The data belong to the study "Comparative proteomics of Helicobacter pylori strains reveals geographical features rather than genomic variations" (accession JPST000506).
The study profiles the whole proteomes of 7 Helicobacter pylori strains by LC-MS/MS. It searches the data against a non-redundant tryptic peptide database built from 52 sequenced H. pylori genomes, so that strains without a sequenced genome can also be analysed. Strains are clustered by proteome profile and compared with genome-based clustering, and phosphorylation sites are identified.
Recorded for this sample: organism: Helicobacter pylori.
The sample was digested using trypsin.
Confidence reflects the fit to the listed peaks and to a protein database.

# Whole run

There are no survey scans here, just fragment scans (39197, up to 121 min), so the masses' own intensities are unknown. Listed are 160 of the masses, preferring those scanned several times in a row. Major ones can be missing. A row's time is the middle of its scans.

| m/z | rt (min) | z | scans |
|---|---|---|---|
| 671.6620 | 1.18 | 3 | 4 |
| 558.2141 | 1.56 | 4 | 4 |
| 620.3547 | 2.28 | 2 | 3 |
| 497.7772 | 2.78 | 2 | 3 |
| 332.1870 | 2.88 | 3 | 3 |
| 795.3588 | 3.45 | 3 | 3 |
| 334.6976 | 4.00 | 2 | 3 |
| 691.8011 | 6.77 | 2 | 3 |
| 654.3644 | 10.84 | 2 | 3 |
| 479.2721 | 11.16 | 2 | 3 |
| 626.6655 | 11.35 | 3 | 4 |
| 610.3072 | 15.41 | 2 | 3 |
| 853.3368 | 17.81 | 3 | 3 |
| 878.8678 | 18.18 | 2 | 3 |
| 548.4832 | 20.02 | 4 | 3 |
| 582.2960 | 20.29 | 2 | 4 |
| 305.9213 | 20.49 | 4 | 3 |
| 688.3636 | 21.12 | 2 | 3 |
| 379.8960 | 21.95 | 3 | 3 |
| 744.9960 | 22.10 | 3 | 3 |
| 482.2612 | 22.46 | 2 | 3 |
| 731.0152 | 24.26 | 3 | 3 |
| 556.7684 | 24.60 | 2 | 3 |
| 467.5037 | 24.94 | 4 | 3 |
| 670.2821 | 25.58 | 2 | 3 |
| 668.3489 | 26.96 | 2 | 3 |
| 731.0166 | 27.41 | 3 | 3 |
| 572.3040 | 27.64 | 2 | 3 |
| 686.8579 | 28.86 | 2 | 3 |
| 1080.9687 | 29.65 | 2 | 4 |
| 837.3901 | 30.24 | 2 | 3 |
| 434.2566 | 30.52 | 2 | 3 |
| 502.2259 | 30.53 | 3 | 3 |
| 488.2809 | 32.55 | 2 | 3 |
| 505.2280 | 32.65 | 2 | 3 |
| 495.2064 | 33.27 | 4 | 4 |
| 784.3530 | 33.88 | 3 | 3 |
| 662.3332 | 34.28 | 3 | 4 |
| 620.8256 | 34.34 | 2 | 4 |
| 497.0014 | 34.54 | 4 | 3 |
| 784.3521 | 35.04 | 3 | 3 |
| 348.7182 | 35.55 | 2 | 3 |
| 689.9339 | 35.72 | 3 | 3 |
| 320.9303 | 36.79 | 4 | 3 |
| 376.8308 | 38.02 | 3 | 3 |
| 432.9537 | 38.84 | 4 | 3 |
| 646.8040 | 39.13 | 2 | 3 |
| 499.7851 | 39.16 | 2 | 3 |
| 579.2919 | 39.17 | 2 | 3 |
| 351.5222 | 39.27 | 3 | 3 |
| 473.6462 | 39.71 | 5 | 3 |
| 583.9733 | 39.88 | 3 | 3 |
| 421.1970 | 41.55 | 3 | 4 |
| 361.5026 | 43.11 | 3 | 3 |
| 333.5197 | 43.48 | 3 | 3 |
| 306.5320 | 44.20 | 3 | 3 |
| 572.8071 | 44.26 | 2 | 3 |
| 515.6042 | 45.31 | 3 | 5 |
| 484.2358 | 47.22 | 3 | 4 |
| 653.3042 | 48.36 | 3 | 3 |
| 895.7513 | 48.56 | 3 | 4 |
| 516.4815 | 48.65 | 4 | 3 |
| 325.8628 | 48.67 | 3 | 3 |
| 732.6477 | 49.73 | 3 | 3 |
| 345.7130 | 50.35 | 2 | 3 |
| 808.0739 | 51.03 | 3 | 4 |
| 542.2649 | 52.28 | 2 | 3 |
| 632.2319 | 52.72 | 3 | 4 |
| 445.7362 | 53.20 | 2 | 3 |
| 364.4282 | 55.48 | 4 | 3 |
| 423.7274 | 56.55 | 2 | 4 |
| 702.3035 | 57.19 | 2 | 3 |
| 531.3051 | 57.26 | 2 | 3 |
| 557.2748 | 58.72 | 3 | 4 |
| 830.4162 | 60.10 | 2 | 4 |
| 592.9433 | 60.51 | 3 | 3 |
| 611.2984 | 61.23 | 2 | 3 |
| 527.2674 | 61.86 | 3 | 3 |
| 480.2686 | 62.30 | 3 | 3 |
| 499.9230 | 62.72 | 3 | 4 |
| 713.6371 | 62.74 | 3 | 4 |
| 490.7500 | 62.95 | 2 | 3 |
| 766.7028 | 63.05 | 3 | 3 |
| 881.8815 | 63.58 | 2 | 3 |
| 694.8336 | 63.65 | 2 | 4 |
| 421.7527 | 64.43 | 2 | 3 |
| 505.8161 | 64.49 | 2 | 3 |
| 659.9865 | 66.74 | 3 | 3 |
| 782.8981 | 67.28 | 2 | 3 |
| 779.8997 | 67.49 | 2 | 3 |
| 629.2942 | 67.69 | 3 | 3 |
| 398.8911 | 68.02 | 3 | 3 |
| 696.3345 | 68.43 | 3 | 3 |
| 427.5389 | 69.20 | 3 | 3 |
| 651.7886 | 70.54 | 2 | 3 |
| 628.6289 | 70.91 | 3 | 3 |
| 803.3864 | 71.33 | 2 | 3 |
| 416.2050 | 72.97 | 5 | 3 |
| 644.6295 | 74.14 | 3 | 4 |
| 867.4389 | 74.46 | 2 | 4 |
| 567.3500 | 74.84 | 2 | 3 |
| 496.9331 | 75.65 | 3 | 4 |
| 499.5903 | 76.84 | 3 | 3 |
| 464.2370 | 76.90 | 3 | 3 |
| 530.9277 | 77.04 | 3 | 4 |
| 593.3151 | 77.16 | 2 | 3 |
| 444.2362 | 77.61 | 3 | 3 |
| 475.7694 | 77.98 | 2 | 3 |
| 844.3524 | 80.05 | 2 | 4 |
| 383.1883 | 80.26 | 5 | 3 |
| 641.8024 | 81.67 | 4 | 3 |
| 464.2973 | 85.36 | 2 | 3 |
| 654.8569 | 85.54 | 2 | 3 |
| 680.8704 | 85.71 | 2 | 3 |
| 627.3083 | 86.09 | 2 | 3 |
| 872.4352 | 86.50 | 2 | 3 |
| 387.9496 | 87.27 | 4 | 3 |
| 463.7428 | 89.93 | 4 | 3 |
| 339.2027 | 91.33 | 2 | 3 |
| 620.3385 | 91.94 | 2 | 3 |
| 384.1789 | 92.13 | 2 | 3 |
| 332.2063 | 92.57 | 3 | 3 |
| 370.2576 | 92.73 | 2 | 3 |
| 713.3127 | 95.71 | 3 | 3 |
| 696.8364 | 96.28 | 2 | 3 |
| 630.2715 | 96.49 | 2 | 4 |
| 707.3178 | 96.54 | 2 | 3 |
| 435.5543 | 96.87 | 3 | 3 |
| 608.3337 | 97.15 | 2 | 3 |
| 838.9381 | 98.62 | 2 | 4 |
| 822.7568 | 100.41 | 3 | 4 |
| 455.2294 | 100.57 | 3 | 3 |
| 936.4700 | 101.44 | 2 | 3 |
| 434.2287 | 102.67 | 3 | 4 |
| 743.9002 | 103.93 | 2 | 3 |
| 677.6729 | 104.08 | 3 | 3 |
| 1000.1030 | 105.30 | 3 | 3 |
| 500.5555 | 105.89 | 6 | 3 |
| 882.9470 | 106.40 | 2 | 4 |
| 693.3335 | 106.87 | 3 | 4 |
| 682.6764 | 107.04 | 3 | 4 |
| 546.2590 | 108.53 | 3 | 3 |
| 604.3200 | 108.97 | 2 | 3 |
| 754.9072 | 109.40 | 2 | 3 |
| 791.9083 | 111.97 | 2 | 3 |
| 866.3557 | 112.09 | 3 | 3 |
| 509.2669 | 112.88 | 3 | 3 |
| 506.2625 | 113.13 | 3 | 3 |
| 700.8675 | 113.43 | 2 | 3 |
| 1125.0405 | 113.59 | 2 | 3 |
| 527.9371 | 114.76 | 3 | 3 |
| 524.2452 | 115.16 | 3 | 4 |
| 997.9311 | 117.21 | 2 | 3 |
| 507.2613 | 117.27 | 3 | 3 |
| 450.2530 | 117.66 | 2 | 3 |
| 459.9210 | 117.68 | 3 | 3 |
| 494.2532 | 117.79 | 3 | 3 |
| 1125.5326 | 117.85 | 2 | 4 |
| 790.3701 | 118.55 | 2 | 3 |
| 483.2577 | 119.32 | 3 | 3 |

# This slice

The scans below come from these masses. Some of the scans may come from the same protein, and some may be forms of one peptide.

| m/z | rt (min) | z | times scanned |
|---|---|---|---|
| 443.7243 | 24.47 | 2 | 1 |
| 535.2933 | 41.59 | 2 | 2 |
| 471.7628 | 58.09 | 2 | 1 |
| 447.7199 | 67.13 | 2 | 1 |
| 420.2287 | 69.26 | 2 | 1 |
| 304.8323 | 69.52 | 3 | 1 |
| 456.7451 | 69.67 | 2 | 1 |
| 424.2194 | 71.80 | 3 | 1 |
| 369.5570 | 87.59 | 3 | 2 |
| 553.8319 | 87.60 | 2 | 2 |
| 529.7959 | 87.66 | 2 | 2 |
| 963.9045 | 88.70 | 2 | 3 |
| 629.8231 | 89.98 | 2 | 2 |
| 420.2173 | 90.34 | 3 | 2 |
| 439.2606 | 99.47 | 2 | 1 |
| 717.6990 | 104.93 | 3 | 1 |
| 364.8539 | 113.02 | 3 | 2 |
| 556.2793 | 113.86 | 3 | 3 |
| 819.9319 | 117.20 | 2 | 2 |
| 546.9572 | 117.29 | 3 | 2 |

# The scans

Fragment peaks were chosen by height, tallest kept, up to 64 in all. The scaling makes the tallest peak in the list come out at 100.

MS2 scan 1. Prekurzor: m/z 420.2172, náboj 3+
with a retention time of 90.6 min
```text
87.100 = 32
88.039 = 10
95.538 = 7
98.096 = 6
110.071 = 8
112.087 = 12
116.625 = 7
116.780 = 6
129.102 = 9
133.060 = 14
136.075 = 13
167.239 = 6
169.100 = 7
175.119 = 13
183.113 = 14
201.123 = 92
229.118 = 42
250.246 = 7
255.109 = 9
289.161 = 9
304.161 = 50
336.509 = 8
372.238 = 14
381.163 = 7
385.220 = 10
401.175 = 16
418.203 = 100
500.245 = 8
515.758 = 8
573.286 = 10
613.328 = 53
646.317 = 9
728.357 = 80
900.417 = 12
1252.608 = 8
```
First choice: IDIDRIDERN
Confidence: 0.99
Protein: DNA-directed RNA polymerase subunit omega (rpoZ, P60325)
Matched peaks: y3 (418.203) | a2 (201.123) | b5 (613.328) | b2 (229.118) | y3-NH3 (401.175) | y1 (133.060) | immonium R-NH3 (112.087) | y7-NH3 (900.417) | y9²⁺ (573.286) | immonium D (88.039) | internal IDR (385.220) | y2 (289.161) | y5 (646.317) | internal DIDR (500.245)

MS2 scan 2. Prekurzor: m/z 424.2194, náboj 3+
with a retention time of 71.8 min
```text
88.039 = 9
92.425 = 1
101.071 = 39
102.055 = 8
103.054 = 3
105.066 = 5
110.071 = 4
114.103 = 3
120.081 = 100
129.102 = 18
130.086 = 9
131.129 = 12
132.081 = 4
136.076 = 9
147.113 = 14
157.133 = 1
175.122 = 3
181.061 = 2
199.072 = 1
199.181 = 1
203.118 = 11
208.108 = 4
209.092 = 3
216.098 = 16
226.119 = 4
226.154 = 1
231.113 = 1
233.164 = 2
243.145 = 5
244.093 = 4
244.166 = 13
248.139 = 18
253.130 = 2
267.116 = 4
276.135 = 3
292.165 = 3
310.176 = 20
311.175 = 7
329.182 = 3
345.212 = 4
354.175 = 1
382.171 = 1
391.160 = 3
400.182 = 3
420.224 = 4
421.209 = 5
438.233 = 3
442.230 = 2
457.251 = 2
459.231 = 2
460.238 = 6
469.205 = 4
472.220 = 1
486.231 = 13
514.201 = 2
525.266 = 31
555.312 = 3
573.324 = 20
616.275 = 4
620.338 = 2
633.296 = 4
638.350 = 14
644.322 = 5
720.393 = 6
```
First choice: NKNEFLSQYK
Confidence: 0.99
Protein: Alpha-(1,3)-fucosyltransferase (HGK51_05085, A0ABD7CDU9)
Matched peaks: immonium F (120.081) | immonium Q (101.071) | y4 (525.266) | y2 (310.176) | y1-H2O (129.102) | internal SQ (216.098) | y1 (147.113) | y5 (638.350) | b4 (486.231) | immonium Y (136.076) | y1-NH3 (130.086) | immonium E (102.055) | y3-NH3 (421.209) | b2 (243.145) | b4-NH3 (469.205) | b5 (633.296) | b2-NH3 (226.119) | b5-NH3 (616.275) | y3-H2O (420.224) | internal NE (244.093) | internal NEF (391.160) | y3 (438.233) | y2-H2O (292.165) | internal LSQ (329.182) | y5-H2O (620.338)

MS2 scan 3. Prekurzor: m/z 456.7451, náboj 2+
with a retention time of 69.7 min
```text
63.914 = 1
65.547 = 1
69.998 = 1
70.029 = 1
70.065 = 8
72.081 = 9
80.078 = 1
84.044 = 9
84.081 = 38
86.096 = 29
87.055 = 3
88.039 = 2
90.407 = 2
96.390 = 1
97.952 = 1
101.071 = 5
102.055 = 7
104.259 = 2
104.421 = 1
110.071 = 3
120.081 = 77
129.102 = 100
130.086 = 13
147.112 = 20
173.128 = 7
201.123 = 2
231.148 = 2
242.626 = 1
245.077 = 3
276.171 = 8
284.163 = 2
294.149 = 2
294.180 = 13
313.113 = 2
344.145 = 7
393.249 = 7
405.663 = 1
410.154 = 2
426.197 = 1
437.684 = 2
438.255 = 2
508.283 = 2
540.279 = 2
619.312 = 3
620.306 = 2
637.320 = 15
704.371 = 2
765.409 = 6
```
First choice: FKEDVFK
Confidence: 0.99
Protein: Serine--tRNA ligase (serS, A0ABD7CET9)
Matched peaks: y1-H2O (129.102) | immonium F (120.081) | immonium K-NH3 (84.081) | y1 (147.112) | y5 (637.320) | y2 (294.180) | y1-NH3 (130.086) | immonium V (72.081) | immonium E-H2O (84.044) | b2 (276.171) | internal EDV (344.145) | y3 (393.249) | immonium E (102.055) | y6 (765.409) | b5 (619.312) | internal ED (245.077) | y4 (508.283) | immonium D (88.039)

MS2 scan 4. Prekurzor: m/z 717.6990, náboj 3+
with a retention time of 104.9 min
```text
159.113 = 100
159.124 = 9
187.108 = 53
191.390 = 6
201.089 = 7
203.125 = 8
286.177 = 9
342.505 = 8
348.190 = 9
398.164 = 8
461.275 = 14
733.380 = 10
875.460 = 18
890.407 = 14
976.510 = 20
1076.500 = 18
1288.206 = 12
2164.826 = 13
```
First choice: SVVANDRNYGVTGSGNVLSNK
Confidence: 0.90
Protein: Flagellar hook protein FlgE (HGK51_04410, A0ABD7CCG7)
Matched peaks: a2 (159.113) | b2 (187.108) | y10 (976.510) | b10 (1076.500) | y9 (875.460) | y4 (461.275) | b3 (286.177) | y3 (348.190)

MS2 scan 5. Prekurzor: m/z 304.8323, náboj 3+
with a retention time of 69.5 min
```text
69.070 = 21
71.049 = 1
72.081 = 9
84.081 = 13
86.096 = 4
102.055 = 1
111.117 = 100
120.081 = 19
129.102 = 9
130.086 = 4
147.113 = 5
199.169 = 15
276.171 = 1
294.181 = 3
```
The same neutral mass as scan 3, at another charge and at about the same time. The peaks in common include scan 3's b2, y1 and y2.
First choice: FKEDVFK
Confidence: 0.99
Protein: Serine--tRNA ligase (serS, A0ABD7CET9)
Matched peaks: immonium F (120.081) | immonium K-NH3 (84.081) | immonium V (72.081) | y1-H2O (129.102) | y1 (147.113) | y1-NH3 (130.086) | y2 (294.181) | b2 (276.171) | immonium E (102.055)

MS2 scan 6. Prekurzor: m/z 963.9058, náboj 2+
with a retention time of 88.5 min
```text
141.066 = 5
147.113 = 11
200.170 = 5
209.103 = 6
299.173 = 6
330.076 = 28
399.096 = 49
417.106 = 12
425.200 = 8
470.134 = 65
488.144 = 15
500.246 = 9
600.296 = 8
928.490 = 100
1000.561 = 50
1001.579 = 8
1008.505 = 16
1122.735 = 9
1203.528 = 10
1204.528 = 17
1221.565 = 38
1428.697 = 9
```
First choice: none found

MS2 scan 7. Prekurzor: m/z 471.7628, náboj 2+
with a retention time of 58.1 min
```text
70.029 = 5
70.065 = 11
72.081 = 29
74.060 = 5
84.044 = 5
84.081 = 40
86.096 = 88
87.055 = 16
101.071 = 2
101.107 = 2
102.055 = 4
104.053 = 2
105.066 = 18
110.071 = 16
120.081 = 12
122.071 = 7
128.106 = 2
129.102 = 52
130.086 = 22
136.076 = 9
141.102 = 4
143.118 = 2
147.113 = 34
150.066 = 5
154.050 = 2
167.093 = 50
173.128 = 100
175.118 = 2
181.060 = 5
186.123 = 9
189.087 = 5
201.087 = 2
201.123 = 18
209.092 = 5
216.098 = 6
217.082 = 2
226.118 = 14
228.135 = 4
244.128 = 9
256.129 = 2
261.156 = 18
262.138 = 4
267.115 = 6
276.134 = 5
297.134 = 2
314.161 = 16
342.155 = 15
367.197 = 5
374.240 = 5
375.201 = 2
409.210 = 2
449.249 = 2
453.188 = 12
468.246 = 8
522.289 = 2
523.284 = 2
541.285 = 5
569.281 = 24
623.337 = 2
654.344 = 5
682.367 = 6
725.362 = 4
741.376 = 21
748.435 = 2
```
First choice: [Carbamidomethyl]-HFQVLNK
Confidence: 0.65
Other candidates: H[Carbamidomethyl]FQVLNK (0.25)
Positional isomers that this scan does not fully resolve.
Protein: Lactate utilization protein C (lutC, A0AAD1DDN1)
Matched peaks, assuming the first: immonium L/I (86.096) | y1-H2O (129.102) | a1 (167.093) | immonium K-NH3 (84.081) | y1 (147.113) | immonium V (72.081) | b4 (569.281) | y1-NH3 (130.086) | y2 (261.156) | immonium H (110.071) | immonium N (87.055) | a2 (314.161) | b2 (342.155) | immonium F (120.081) | b3-NH3 (453.188) | y2-NH3 (244.128) | b5 (682.367) | a4 (541.285) | internal FQ (276.134) | y3 (374.240) | immonium Q-NH3 (84.044) | internal QV (228.135) | immonium Q (101.071) | immonium K (101.107) | y6 (748.435) | internal FQV (375.201)

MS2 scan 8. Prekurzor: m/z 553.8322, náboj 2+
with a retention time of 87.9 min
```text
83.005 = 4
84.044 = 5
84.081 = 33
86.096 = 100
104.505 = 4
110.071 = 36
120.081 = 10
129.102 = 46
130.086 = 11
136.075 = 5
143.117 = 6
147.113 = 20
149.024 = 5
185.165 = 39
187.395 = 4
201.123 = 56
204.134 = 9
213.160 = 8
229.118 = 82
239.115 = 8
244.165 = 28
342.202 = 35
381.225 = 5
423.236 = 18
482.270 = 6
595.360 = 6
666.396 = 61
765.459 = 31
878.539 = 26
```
First choice: VELVAITHPK
Confidence: 0.99
Protein: Serine--tRNA ligase (serS, A0ABD7CET9)
Matched peaks: immonium L/I (86.096) | b2 (229.118) | y6 (666.396) | a2 (201.123) | y1-H2O (129.102) | internal LV-CO (185.165) | immonium H (110.071) | b3 (342.202) | immonium K-NH3 (84.081) | y7 (765.459) | y2 (244.165) | y8 (878.539) | y1 (147.113) | internal AITH (423.236) | y1-NH3 (130.086) | internal TH (239.115) | internal LV (213.160) | y5 (595.360) | y4 (482.270) | immonium E-H2O (84.044) | y3 (381.225)

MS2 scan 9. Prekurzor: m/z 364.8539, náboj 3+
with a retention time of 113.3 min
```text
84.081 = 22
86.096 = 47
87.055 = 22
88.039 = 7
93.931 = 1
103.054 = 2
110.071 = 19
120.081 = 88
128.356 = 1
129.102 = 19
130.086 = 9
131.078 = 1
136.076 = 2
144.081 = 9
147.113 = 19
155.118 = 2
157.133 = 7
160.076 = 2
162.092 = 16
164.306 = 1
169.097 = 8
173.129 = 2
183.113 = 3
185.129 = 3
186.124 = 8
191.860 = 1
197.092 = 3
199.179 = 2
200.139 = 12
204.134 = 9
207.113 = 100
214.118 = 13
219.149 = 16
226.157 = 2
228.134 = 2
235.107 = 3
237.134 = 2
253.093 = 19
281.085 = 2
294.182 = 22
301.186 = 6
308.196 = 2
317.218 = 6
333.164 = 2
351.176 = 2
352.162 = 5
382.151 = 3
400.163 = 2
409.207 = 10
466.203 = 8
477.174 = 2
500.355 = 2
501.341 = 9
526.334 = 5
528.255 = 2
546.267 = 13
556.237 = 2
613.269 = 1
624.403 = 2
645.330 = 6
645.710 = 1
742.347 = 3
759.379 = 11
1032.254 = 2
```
First choice: SFVNVHDFK
Confidence: 0.99
Protein: Alpha-(1,3)-fucosyltransferase (HGK51_05085, A0ABD7CDU9)
Matched peaks: a2 (207.113) | immonium F (120.081) | y2 (294.182) | immonium N (87.055) | immonium K-NH3 (84.081) | y1 (147.113) | internal HD (253.093) | y1-H2O (129.102) | immonium H (110.071) | internal VN (214.118) | y4 (546.267) | y6 (759.379) | y3 (409.207) | y1-NH3 (130.086) | internal VN-CO (186.124) | internal NVHD (466.203) | immonium D (88.039) | y5 (645.330) | internal VHD (352.162) | y6-NH3 (742.347) | b2 (235.107) | internal NVH (351.176) | internal HDF (400.163) | internal VH (237.134) | y4-H2O (528.255)

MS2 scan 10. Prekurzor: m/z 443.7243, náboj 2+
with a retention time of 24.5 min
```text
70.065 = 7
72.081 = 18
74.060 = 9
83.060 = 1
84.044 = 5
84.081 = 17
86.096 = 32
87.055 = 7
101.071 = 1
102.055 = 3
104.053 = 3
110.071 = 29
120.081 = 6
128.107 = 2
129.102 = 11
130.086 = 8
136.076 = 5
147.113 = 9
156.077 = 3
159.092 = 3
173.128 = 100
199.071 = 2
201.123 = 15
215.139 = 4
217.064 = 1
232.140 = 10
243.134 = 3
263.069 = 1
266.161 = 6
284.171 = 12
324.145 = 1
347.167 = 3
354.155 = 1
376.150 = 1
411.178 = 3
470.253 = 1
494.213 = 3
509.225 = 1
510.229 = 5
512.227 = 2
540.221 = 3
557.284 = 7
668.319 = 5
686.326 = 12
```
First choice: SLESWHK
Confidence: 0.99
Protein: 5'-nucleotidase SurE (surE, A0ABD7CCJ2)
Matched peaks: a2 (173.128) | immonium L/I (86.096) | immonium H (110.071) | immonium K-NH3 (84.081) | b2 (201.123) | y2 (284.171) | y5 (686.326) | y1-H2O (129.102) | y1 (147.113) | y1-NH3 (130.086) | y4 (557.284) | y2-H2O (266.161) | immonium E-H2O (84.044) | y5-H2O (668.319) | internal LE-CO (215.139) | internal ESWH (540.221) | immonium E (102.055) | internal SWH (411.178) | immonium W (159.092) | internal LE (243.134) | y3 (470.253) | internal WH (324.145)

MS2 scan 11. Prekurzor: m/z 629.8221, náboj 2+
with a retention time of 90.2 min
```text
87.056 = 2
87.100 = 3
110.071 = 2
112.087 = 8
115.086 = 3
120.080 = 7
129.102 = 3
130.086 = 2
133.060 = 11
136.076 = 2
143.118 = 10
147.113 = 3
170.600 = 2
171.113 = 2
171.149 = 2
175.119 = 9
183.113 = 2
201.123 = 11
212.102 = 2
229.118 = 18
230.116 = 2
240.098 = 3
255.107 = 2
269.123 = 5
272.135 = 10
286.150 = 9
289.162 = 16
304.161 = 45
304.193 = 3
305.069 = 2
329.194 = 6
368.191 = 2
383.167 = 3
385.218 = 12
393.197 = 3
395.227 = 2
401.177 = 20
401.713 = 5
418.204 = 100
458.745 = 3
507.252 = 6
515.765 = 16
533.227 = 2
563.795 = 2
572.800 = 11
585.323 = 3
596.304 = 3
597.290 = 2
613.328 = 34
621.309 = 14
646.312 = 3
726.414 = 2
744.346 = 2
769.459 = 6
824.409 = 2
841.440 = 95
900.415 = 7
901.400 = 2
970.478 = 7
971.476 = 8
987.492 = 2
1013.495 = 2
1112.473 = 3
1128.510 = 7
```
The same neutral mass as scan 1, at another charge and at about the same time. The peaks in common include scan 1's b2, b5, y1, y2, y3 and y5.
First choice: IDIDRIDERN
Confidence: 0.99
Protein: DNA-directed RNA polymerase subunit omega (rpoZ, P60325)
Matched peaks: y3 (418.204) | b7 (841.440) | b5 (613.328) | y3-NH3 (401.177) | b2 (229.118) | y2 (289.162) | y8²⁺ (515.765) | precursor-NH3²⁺ (621.309) | internal IDR (385.218) | a2 (201.123) | y1 (133.060) | y2-NH3 (272.135) | internal ER (286.150) | immonium R-NH3 (112.087) | b8 iso1 (971.476) | y7-NH3 (900.415) | b8 (970.478) | y8-NH3²⁺ (507.252) | y6²⁺ (401.713) | b5-NH3 (596.304) | y5 (646.312) | y6-NH3²⁺ (393.197) | b7-NH3 (824.409) | y4 (533.227) | y8-NH3 (1013.495) | b6 (726.414) | immonium N (87.056) | b9²⁺ (563.795)

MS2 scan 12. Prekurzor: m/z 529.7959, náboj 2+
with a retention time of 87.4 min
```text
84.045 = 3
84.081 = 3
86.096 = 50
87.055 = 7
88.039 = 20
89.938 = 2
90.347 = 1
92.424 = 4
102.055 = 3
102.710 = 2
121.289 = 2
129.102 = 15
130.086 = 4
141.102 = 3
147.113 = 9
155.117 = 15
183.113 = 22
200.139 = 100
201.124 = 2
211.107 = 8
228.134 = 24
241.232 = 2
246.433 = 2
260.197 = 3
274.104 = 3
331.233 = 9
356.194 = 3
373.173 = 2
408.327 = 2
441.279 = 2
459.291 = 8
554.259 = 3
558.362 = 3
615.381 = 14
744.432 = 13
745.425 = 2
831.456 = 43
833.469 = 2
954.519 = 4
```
First choice: NLSEGVQALK
Confidence: 0.99
Protein: Lactate utilization protein C (lutC, A0AAD1DDN1)
Matched peaks: a2 (200.139) | immonium L/I (86.096) | y8 (831.456) | b2 (228.134) | internal LS-H2O (183.113) | y1-H2O (129.102) | y6 (615.381) | y1 (147.113) | y3 (331.233) | b2-NH3 (211.107) | y4 (459.291) | a1 (87.055) | y1-NH3 (130.086) | immonium E (102.055) | internal SEG (274.104) | immonium K-NH3 (84.081) | internal GVQA (356.194) | immonium E-H2O (84.045) | y2 (260.197) | y5 (558.362) | y4-H2O (441.279) | internal SEGV (373.173) | internal LS (201.124)

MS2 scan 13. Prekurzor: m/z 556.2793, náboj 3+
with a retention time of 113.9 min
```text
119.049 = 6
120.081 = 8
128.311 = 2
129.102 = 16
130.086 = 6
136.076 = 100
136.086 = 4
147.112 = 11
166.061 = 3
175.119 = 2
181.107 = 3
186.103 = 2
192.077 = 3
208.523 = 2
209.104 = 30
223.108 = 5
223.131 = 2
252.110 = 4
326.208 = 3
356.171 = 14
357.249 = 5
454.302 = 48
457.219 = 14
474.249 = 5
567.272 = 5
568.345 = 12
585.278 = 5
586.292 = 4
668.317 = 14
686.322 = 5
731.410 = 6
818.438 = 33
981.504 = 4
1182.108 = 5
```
First choice: AHFTQTYSYNPPIK
Confidence: 0.99
Protein: Phosphatidylserine decarboxylase proenzyme (psd, A0A377IP71)
Matched peaks: immonium Y (136.076) | y4 (454.302) | y7 (818.438) | b2 (209.104) | y1-H2O (129.102) | b6-H2O (668.317) | b3 (356.171) | b4 (457.219) | y5 (568.345) | y1 (147.112) | immonium F (120.081) | y6 (731.410) | y1-NH3 (130.086) | y3 (357.249) | b6 (686.322) | b5-H2O (567.272) | b5 (585.278) | y8 (981.504) | a2 (181.107)

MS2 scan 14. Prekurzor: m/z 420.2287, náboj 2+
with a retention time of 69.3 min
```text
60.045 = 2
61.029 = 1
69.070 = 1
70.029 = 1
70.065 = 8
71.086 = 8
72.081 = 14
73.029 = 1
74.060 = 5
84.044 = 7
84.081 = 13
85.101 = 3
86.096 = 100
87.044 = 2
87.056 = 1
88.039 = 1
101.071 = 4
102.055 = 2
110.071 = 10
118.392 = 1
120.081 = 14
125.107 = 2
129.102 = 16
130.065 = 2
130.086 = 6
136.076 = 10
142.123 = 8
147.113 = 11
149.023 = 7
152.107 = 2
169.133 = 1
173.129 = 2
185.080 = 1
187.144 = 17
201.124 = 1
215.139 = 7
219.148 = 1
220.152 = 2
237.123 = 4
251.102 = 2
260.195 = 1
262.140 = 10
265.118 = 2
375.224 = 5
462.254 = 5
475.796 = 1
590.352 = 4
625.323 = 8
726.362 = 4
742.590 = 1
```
First choice: LTYSLDK
Confidence: 0.95
Protein: Flagellar hook protein FlgE (HGK51_04410, A0ABD7CCG7)
Matched peaks: immonium L/I (86.096) | a2 (187.144) | y1-H2O (129.102) | immonium K-NH3 (84.081) | y1 (147.113) | immonium Y (136.076) | y2 (262.140) | y5 (625.323) | b2 (215.139) | y1-NH3 (130.086) | immonium T (74.060) | y3 (375.224) | y4 (462.254) | y6 (726.362) | internal TY-CO (237.123) | internal YS (251.102) | internal TY (265.118) | immonium S (60.045) | internal SL-CO (173.129) | immonium D (88.039) | internal SL (201.124)

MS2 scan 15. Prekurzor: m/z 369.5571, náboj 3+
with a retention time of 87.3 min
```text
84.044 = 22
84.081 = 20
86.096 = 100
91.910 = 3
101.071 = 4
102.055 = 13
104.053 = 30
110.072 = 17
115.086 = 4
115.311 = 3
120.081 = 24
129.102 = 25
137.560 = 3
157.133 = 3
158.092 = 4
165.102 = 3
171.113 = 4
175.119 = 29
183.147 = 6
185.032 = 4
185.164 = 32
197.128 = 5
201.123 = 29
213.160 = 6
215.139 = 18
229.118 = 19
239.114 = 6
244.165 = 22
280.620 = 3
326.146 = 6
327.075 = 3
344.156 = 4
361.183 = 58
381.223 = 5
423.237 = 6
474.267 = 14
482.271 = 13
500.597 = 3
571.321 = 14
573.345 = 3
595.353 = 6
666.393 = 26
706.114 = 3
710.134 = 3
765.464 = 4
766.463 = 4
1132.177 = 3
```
The same neutral mass as scan 8, at another charge. Recurring here: that scan's b2, y2, y3, y4, y5, y6 and y7.
First choice: VELVAITHPK
Confidence: 0.99
Protein: Serine--tRNA ligase (serS, A0ABD7CET9)
Matched peaks: immonium L/I (86.096) | a2 (201.123) | y6 (666.393) | y1-H2O (129.102) | immonium E-H2O (84.044) | y2 (244.165) | immonium K-NH3 (84.081) | b2 (229.118) | immonium H (110.072) | immonium E (102.055) | y4 (482.271) | internal AITH (423.237) | y5 (595.353) | y3 (381.223) | y7 (765.464)

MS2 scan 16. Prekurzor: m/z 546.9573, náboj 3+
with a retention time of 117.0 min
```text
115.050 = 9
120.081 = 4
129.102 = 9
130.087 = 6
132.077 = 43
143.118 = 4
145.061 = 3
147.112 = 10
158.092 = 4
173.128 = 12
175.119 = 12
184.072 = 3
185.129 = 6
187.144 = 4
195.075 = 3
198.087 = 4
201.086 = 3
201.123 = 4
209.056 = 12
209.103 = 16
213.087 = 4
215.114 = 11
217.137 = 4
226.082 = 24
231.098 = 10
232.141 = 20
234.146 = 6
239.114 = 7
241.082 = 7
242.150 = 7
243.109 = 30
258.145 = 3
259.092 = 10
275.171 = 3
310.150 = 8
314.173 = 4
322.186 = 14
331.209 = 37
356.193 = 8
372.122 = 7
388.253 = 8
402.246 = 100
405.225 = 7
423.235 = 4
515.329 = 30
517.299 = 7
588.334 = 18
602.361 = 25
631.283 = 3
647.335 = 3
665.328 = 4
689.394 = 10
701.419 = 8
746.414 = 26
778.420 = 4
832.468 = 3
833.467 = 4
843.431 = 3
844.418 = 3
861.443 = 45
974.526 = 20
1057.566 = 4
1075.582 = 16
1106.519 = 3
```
First choice: NQLAHTLN[Deamidated]GSSLAVGR
Confidence: 0.99
Protein: Serine--tRNA ligase (serS, A0ABD7CET9)
Matched peaks: y4 (402.246) | y9 (861.443) | y3 (331.209) | y5 (515.329) | b2 (243.109) | y8 (746.414) | y6 (602.361) | b2-NH3 (226.082) | y10 (974.526) | y2 (232.141) | internal AH (209.103) | y11 (1075.582) | internal LAH (322.186) | y1 (175.119) | internal SL-CO (173.128) | a2 (215.114) | y7 (689.394) | internal AHT (310.150) | b3 (356.193) | internal HT (239.114) | internal QL (242.150) | internal LA (185.129) | internal LAHT (423.235) | y1-NH3 (158.092) | y11-H2O (1057.566) | internal SL (201.123) | b7 (778.420) | y9-NH3 (844.418) | y9-H2O (843.431) | b11-H2O (1106.519) | internal GS (145.061)

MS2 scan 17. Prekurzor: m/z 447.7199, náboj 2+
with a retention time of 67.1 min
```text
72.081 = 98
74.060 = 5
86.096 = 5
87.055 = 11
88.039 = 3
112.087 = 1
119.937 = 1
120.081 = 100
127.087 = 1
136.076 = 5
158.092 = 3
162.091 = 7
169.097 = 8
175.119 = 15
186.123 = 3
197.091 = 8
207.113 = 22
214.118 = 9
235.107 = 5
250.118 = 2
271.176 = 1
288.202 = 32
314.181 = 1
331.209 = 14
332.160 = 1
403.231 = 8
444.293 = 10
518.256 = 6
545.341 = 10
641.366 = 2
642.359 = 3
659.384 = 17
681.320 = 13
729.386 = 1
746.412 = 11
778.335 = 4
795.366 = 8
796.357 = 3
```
First choice: VNYDDLR
Confidence: 0.99
Protein: Alpha-(1,3)-fucosyltransferase (HGK51_05085, A0ABD7CDU9)
Matched peaks: immonium V (72.081) | y2 (288.202) | y1 (175.119) | y5 (681.320) | immonium N (87.055) | b2 (214.118) | y3 (403.231) | y6 (795.366) | b2-NH3 (197.091) | y4 (518.256) | immonium L/I (86.096) | immonium Y (136.076) | y6-NH3 (778.335) | y1-NH3 (158.092) | a2 (186.123) | immonium D (88.039) | y2-NH3 (271.176) | immonium R-NH3 (112.087) | y5-H2O²⁺ (332.160)
Probably co-isolated: FSNTLGVR [z=2] - b2 (235.107) | y3 (331.209) | y4 (444.293) | y5 (545.341) | y6 (659.384) | y7 (746.412)

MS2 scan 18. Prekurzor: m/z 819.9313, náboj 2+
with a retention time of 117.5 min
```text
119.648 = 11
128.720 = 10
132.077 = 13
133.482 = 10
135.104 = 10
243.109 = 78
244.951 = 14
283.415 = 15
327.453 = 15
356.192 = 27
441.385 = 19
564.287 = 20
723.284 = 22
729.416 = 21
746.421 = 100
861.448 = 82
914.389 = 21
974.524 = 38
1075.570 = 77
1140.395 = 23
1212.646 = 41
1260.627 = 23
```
Same neutral mass as scan 16, in a different charge state and at about the same time. Shared peaks include that scan's b2, b3, y8, y9, y10 and y11.
First choice: NQLAHTLN[Deamidated]GSSLAVGR
Confidence: 0.90
Protein: Serine--tRNA ligase (serS, A0ABD7CET9)
Matched peaks: y8 (746.421) | y9 (861.448) | b2 (243.109) | y11 (1075.570) | y12 (1212.646) | y10 (974.524) | b3 (356.192) | b5 (564.287)

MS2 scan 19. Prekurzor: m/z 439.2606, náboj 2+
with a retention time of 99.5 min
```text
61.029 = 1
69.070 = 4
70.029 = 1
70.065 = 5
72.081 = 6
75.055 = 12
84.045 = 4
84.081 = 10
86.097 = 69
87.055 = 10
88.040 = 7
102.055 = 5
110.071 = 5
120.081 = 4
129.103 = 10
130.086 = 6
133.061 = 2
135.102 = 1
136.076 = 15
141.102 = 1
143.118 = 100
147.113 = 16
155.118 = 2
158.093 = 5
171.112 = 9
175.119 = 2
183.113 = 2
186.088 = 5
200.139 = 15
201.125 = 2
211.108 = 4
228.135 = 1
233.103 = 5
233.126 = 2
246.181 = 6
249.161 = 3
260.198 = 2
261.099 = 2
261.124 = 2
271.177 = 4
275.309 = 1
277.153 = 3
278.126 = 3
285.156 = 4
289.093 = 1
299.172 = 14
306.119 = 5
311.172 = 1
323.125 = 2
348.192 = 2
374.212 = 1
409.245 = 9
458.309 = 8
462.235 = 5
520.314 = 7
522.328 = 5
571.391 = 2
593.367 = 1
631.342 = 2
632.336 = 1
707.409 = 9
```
First choice: GINALYVK
Confidence: 0.99
Protein: Phosphatidylserine decarboxylase proenzyme (psd, A0A377IP71)
Matched peaks: a2 (143.118) | immonium L/I (86.097) | y1 (147.113) | immonium Y (136.076) | internal IN-CO (200.139) | internal INA (299.172) | immonium N (87.055) | y1-H2O (129.103) | immonium K-NH3 (84.081) | b2 (171.112) | y3 (409.245) | y6 (707.409) | y2 (246.181) | immonium V (72.081) | y1-NH3 (130.086) | internal NA (186.088) | internal NALY (462.235) | y4 (522.328) | internal NA-CO (158.093) | b3 (285.156) | internal LY-CO (249.161) | internal LY (277.153) | internal ALY (348.192) | y5 (593.367) | internal IN (228.135) | b6 (632.336)

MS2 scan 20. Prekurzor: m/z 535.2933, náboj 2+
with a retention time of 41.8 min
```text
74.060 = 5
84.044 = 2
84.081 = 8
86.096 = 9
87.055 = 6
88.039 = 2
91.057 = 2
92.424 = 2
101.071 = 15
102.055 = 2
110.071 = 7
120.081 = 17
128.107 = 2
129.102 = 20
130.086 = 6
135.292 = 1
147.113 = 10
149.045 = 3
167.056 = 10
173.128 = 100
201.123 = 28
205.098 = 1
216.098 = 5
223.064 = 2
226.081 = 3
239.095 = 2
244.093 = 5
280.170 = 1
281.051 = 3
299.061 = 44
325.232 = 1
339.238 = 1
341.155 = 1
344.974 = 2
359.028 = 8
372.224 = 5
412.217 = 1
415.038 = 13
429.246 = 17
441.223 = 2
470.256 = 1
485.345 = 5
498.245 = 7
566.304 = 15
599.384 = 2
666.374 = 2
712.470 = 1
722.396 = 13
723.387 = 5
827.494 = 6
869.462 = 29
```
First choice: TVFGVHGPQK
Confidence: 0.99
Protein: Lactate utilization protein C (lutC, A0AAD1DDN1)
Matched peaks: a2 (173.128) | y8 (869.462) | b2 (201.123) | y1-H2O (129.102) | immonium F (120.081) | y4 (429.246) | y5 (566.304) | immonium Q (101.071) | y7 (722.396) | y1 (147.113) | immonium K-NH3 (84.081) | immonium H (110.071) | y1-NH3 (130.086) | a1 (74.060) | y3 (372.224) | internal FGVH (441.223) | immonium Q-NH3 (84.044) | y4-NH3 (412.217) | internal FG (205.098)
Probably co-isolated: NEDLNPLKK [z=2] - b2 (244.093) | y4 (485.345) | y5 (599.384) | y6 (712.470) | y7 (827.494)

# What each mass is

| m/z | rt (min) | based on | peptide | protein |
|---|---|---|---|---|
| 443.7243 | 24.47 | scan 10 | SLESWHK | surE |
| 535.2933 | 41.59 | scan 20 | TVFGVHGPQK | lutC |
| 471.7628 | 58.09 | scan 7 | [Carbamidomethyl]-HFQVLNK (site uncertain) | lutC |
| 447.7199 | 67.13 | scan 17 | VNYDDLR | Alpha-(1,3)-fucosyltransferase (A0ABD7CDU9) |
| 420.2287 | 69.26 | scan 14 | LTYSLDK | Flagellar hook protein FlgE (A0ABD7CCG7) |
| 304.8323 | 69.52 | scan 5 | FKEDVFK | serS |
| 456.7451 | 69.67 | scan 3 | FKEDVFK | serS |
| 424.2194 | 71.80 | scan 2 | NKNEFLSQYK | Alpha-(1,3)-fucosyltransferase (A0ABD7CDU9) |
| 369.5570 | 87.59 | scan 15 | VELVAITHPK | serS |
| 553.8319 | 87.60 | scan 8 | VELVAITHPK | serS |
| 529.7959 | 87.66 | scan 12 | NLSEGVQALK | lutC |
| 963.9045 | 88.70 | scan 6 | unknown | - |
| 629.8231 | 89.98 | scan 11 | IDIDRIDERN | rpoZ |
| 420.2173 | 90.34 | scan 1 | IDIDRIDERN | rpoZ |
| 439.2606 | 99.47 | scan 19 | GINALYVK | psd |
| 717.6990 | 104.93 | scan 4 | SVVANDRNYGVTGSGNVLSNK | Flagellar hook protein FlgE (A0ABD7CCG7) |
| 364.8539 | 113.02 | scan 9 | SFVNVHDFK | Alpha-(1,3)-fucosyltransferase (A0ABD7CDU9) |
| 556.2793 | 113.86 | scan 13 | AHFTQTYSYNPPIK | psd |
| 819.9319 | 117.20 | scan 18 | NQLAHTLN[Deamidated]GSSLAVGR | serS |
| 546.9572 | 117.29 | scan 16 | NQLAHTLN[Deamidated]GSSLAVGR | serS |

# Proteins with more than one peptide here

- Scans 2, 9 and 17: 3 peptides of Alpha-(1,3)-fucosyltransferase (HGK51_05085, A0ABD7CDU9). These scans cover residues 224-233, 277-285 and 371-377 of its 450 residues.
- Scans 3, 5, 8, 15, 16 and 18: 3 peptides of Serine--tRNA ligase (serS, A0ABD7CET9). These scans cover residues 214-220, 284-293 and 374-389 of its 415 residues.
- Scans 4 and 14: 2 peptides of Flagellar hook protein FlgE (HGK51_04410, A0ABD7CCG7). These scans cover residues 56-76 and 444-450 of its 605 residues.
- Scans 7, 12 and 20: 3 peptides of Lactate utilization protein C (lutC, A0AAD1DDN1). These scans cover residues 43-49, 159-168 and 196-205 of its 211 residues.
- Scans 13 and 19: 2 peptides of Phosphatidylserine decarboxylase proenzyme (psd, A0A377IP71). These scans cover residues 27-34 and 209-222 of its 267 residues.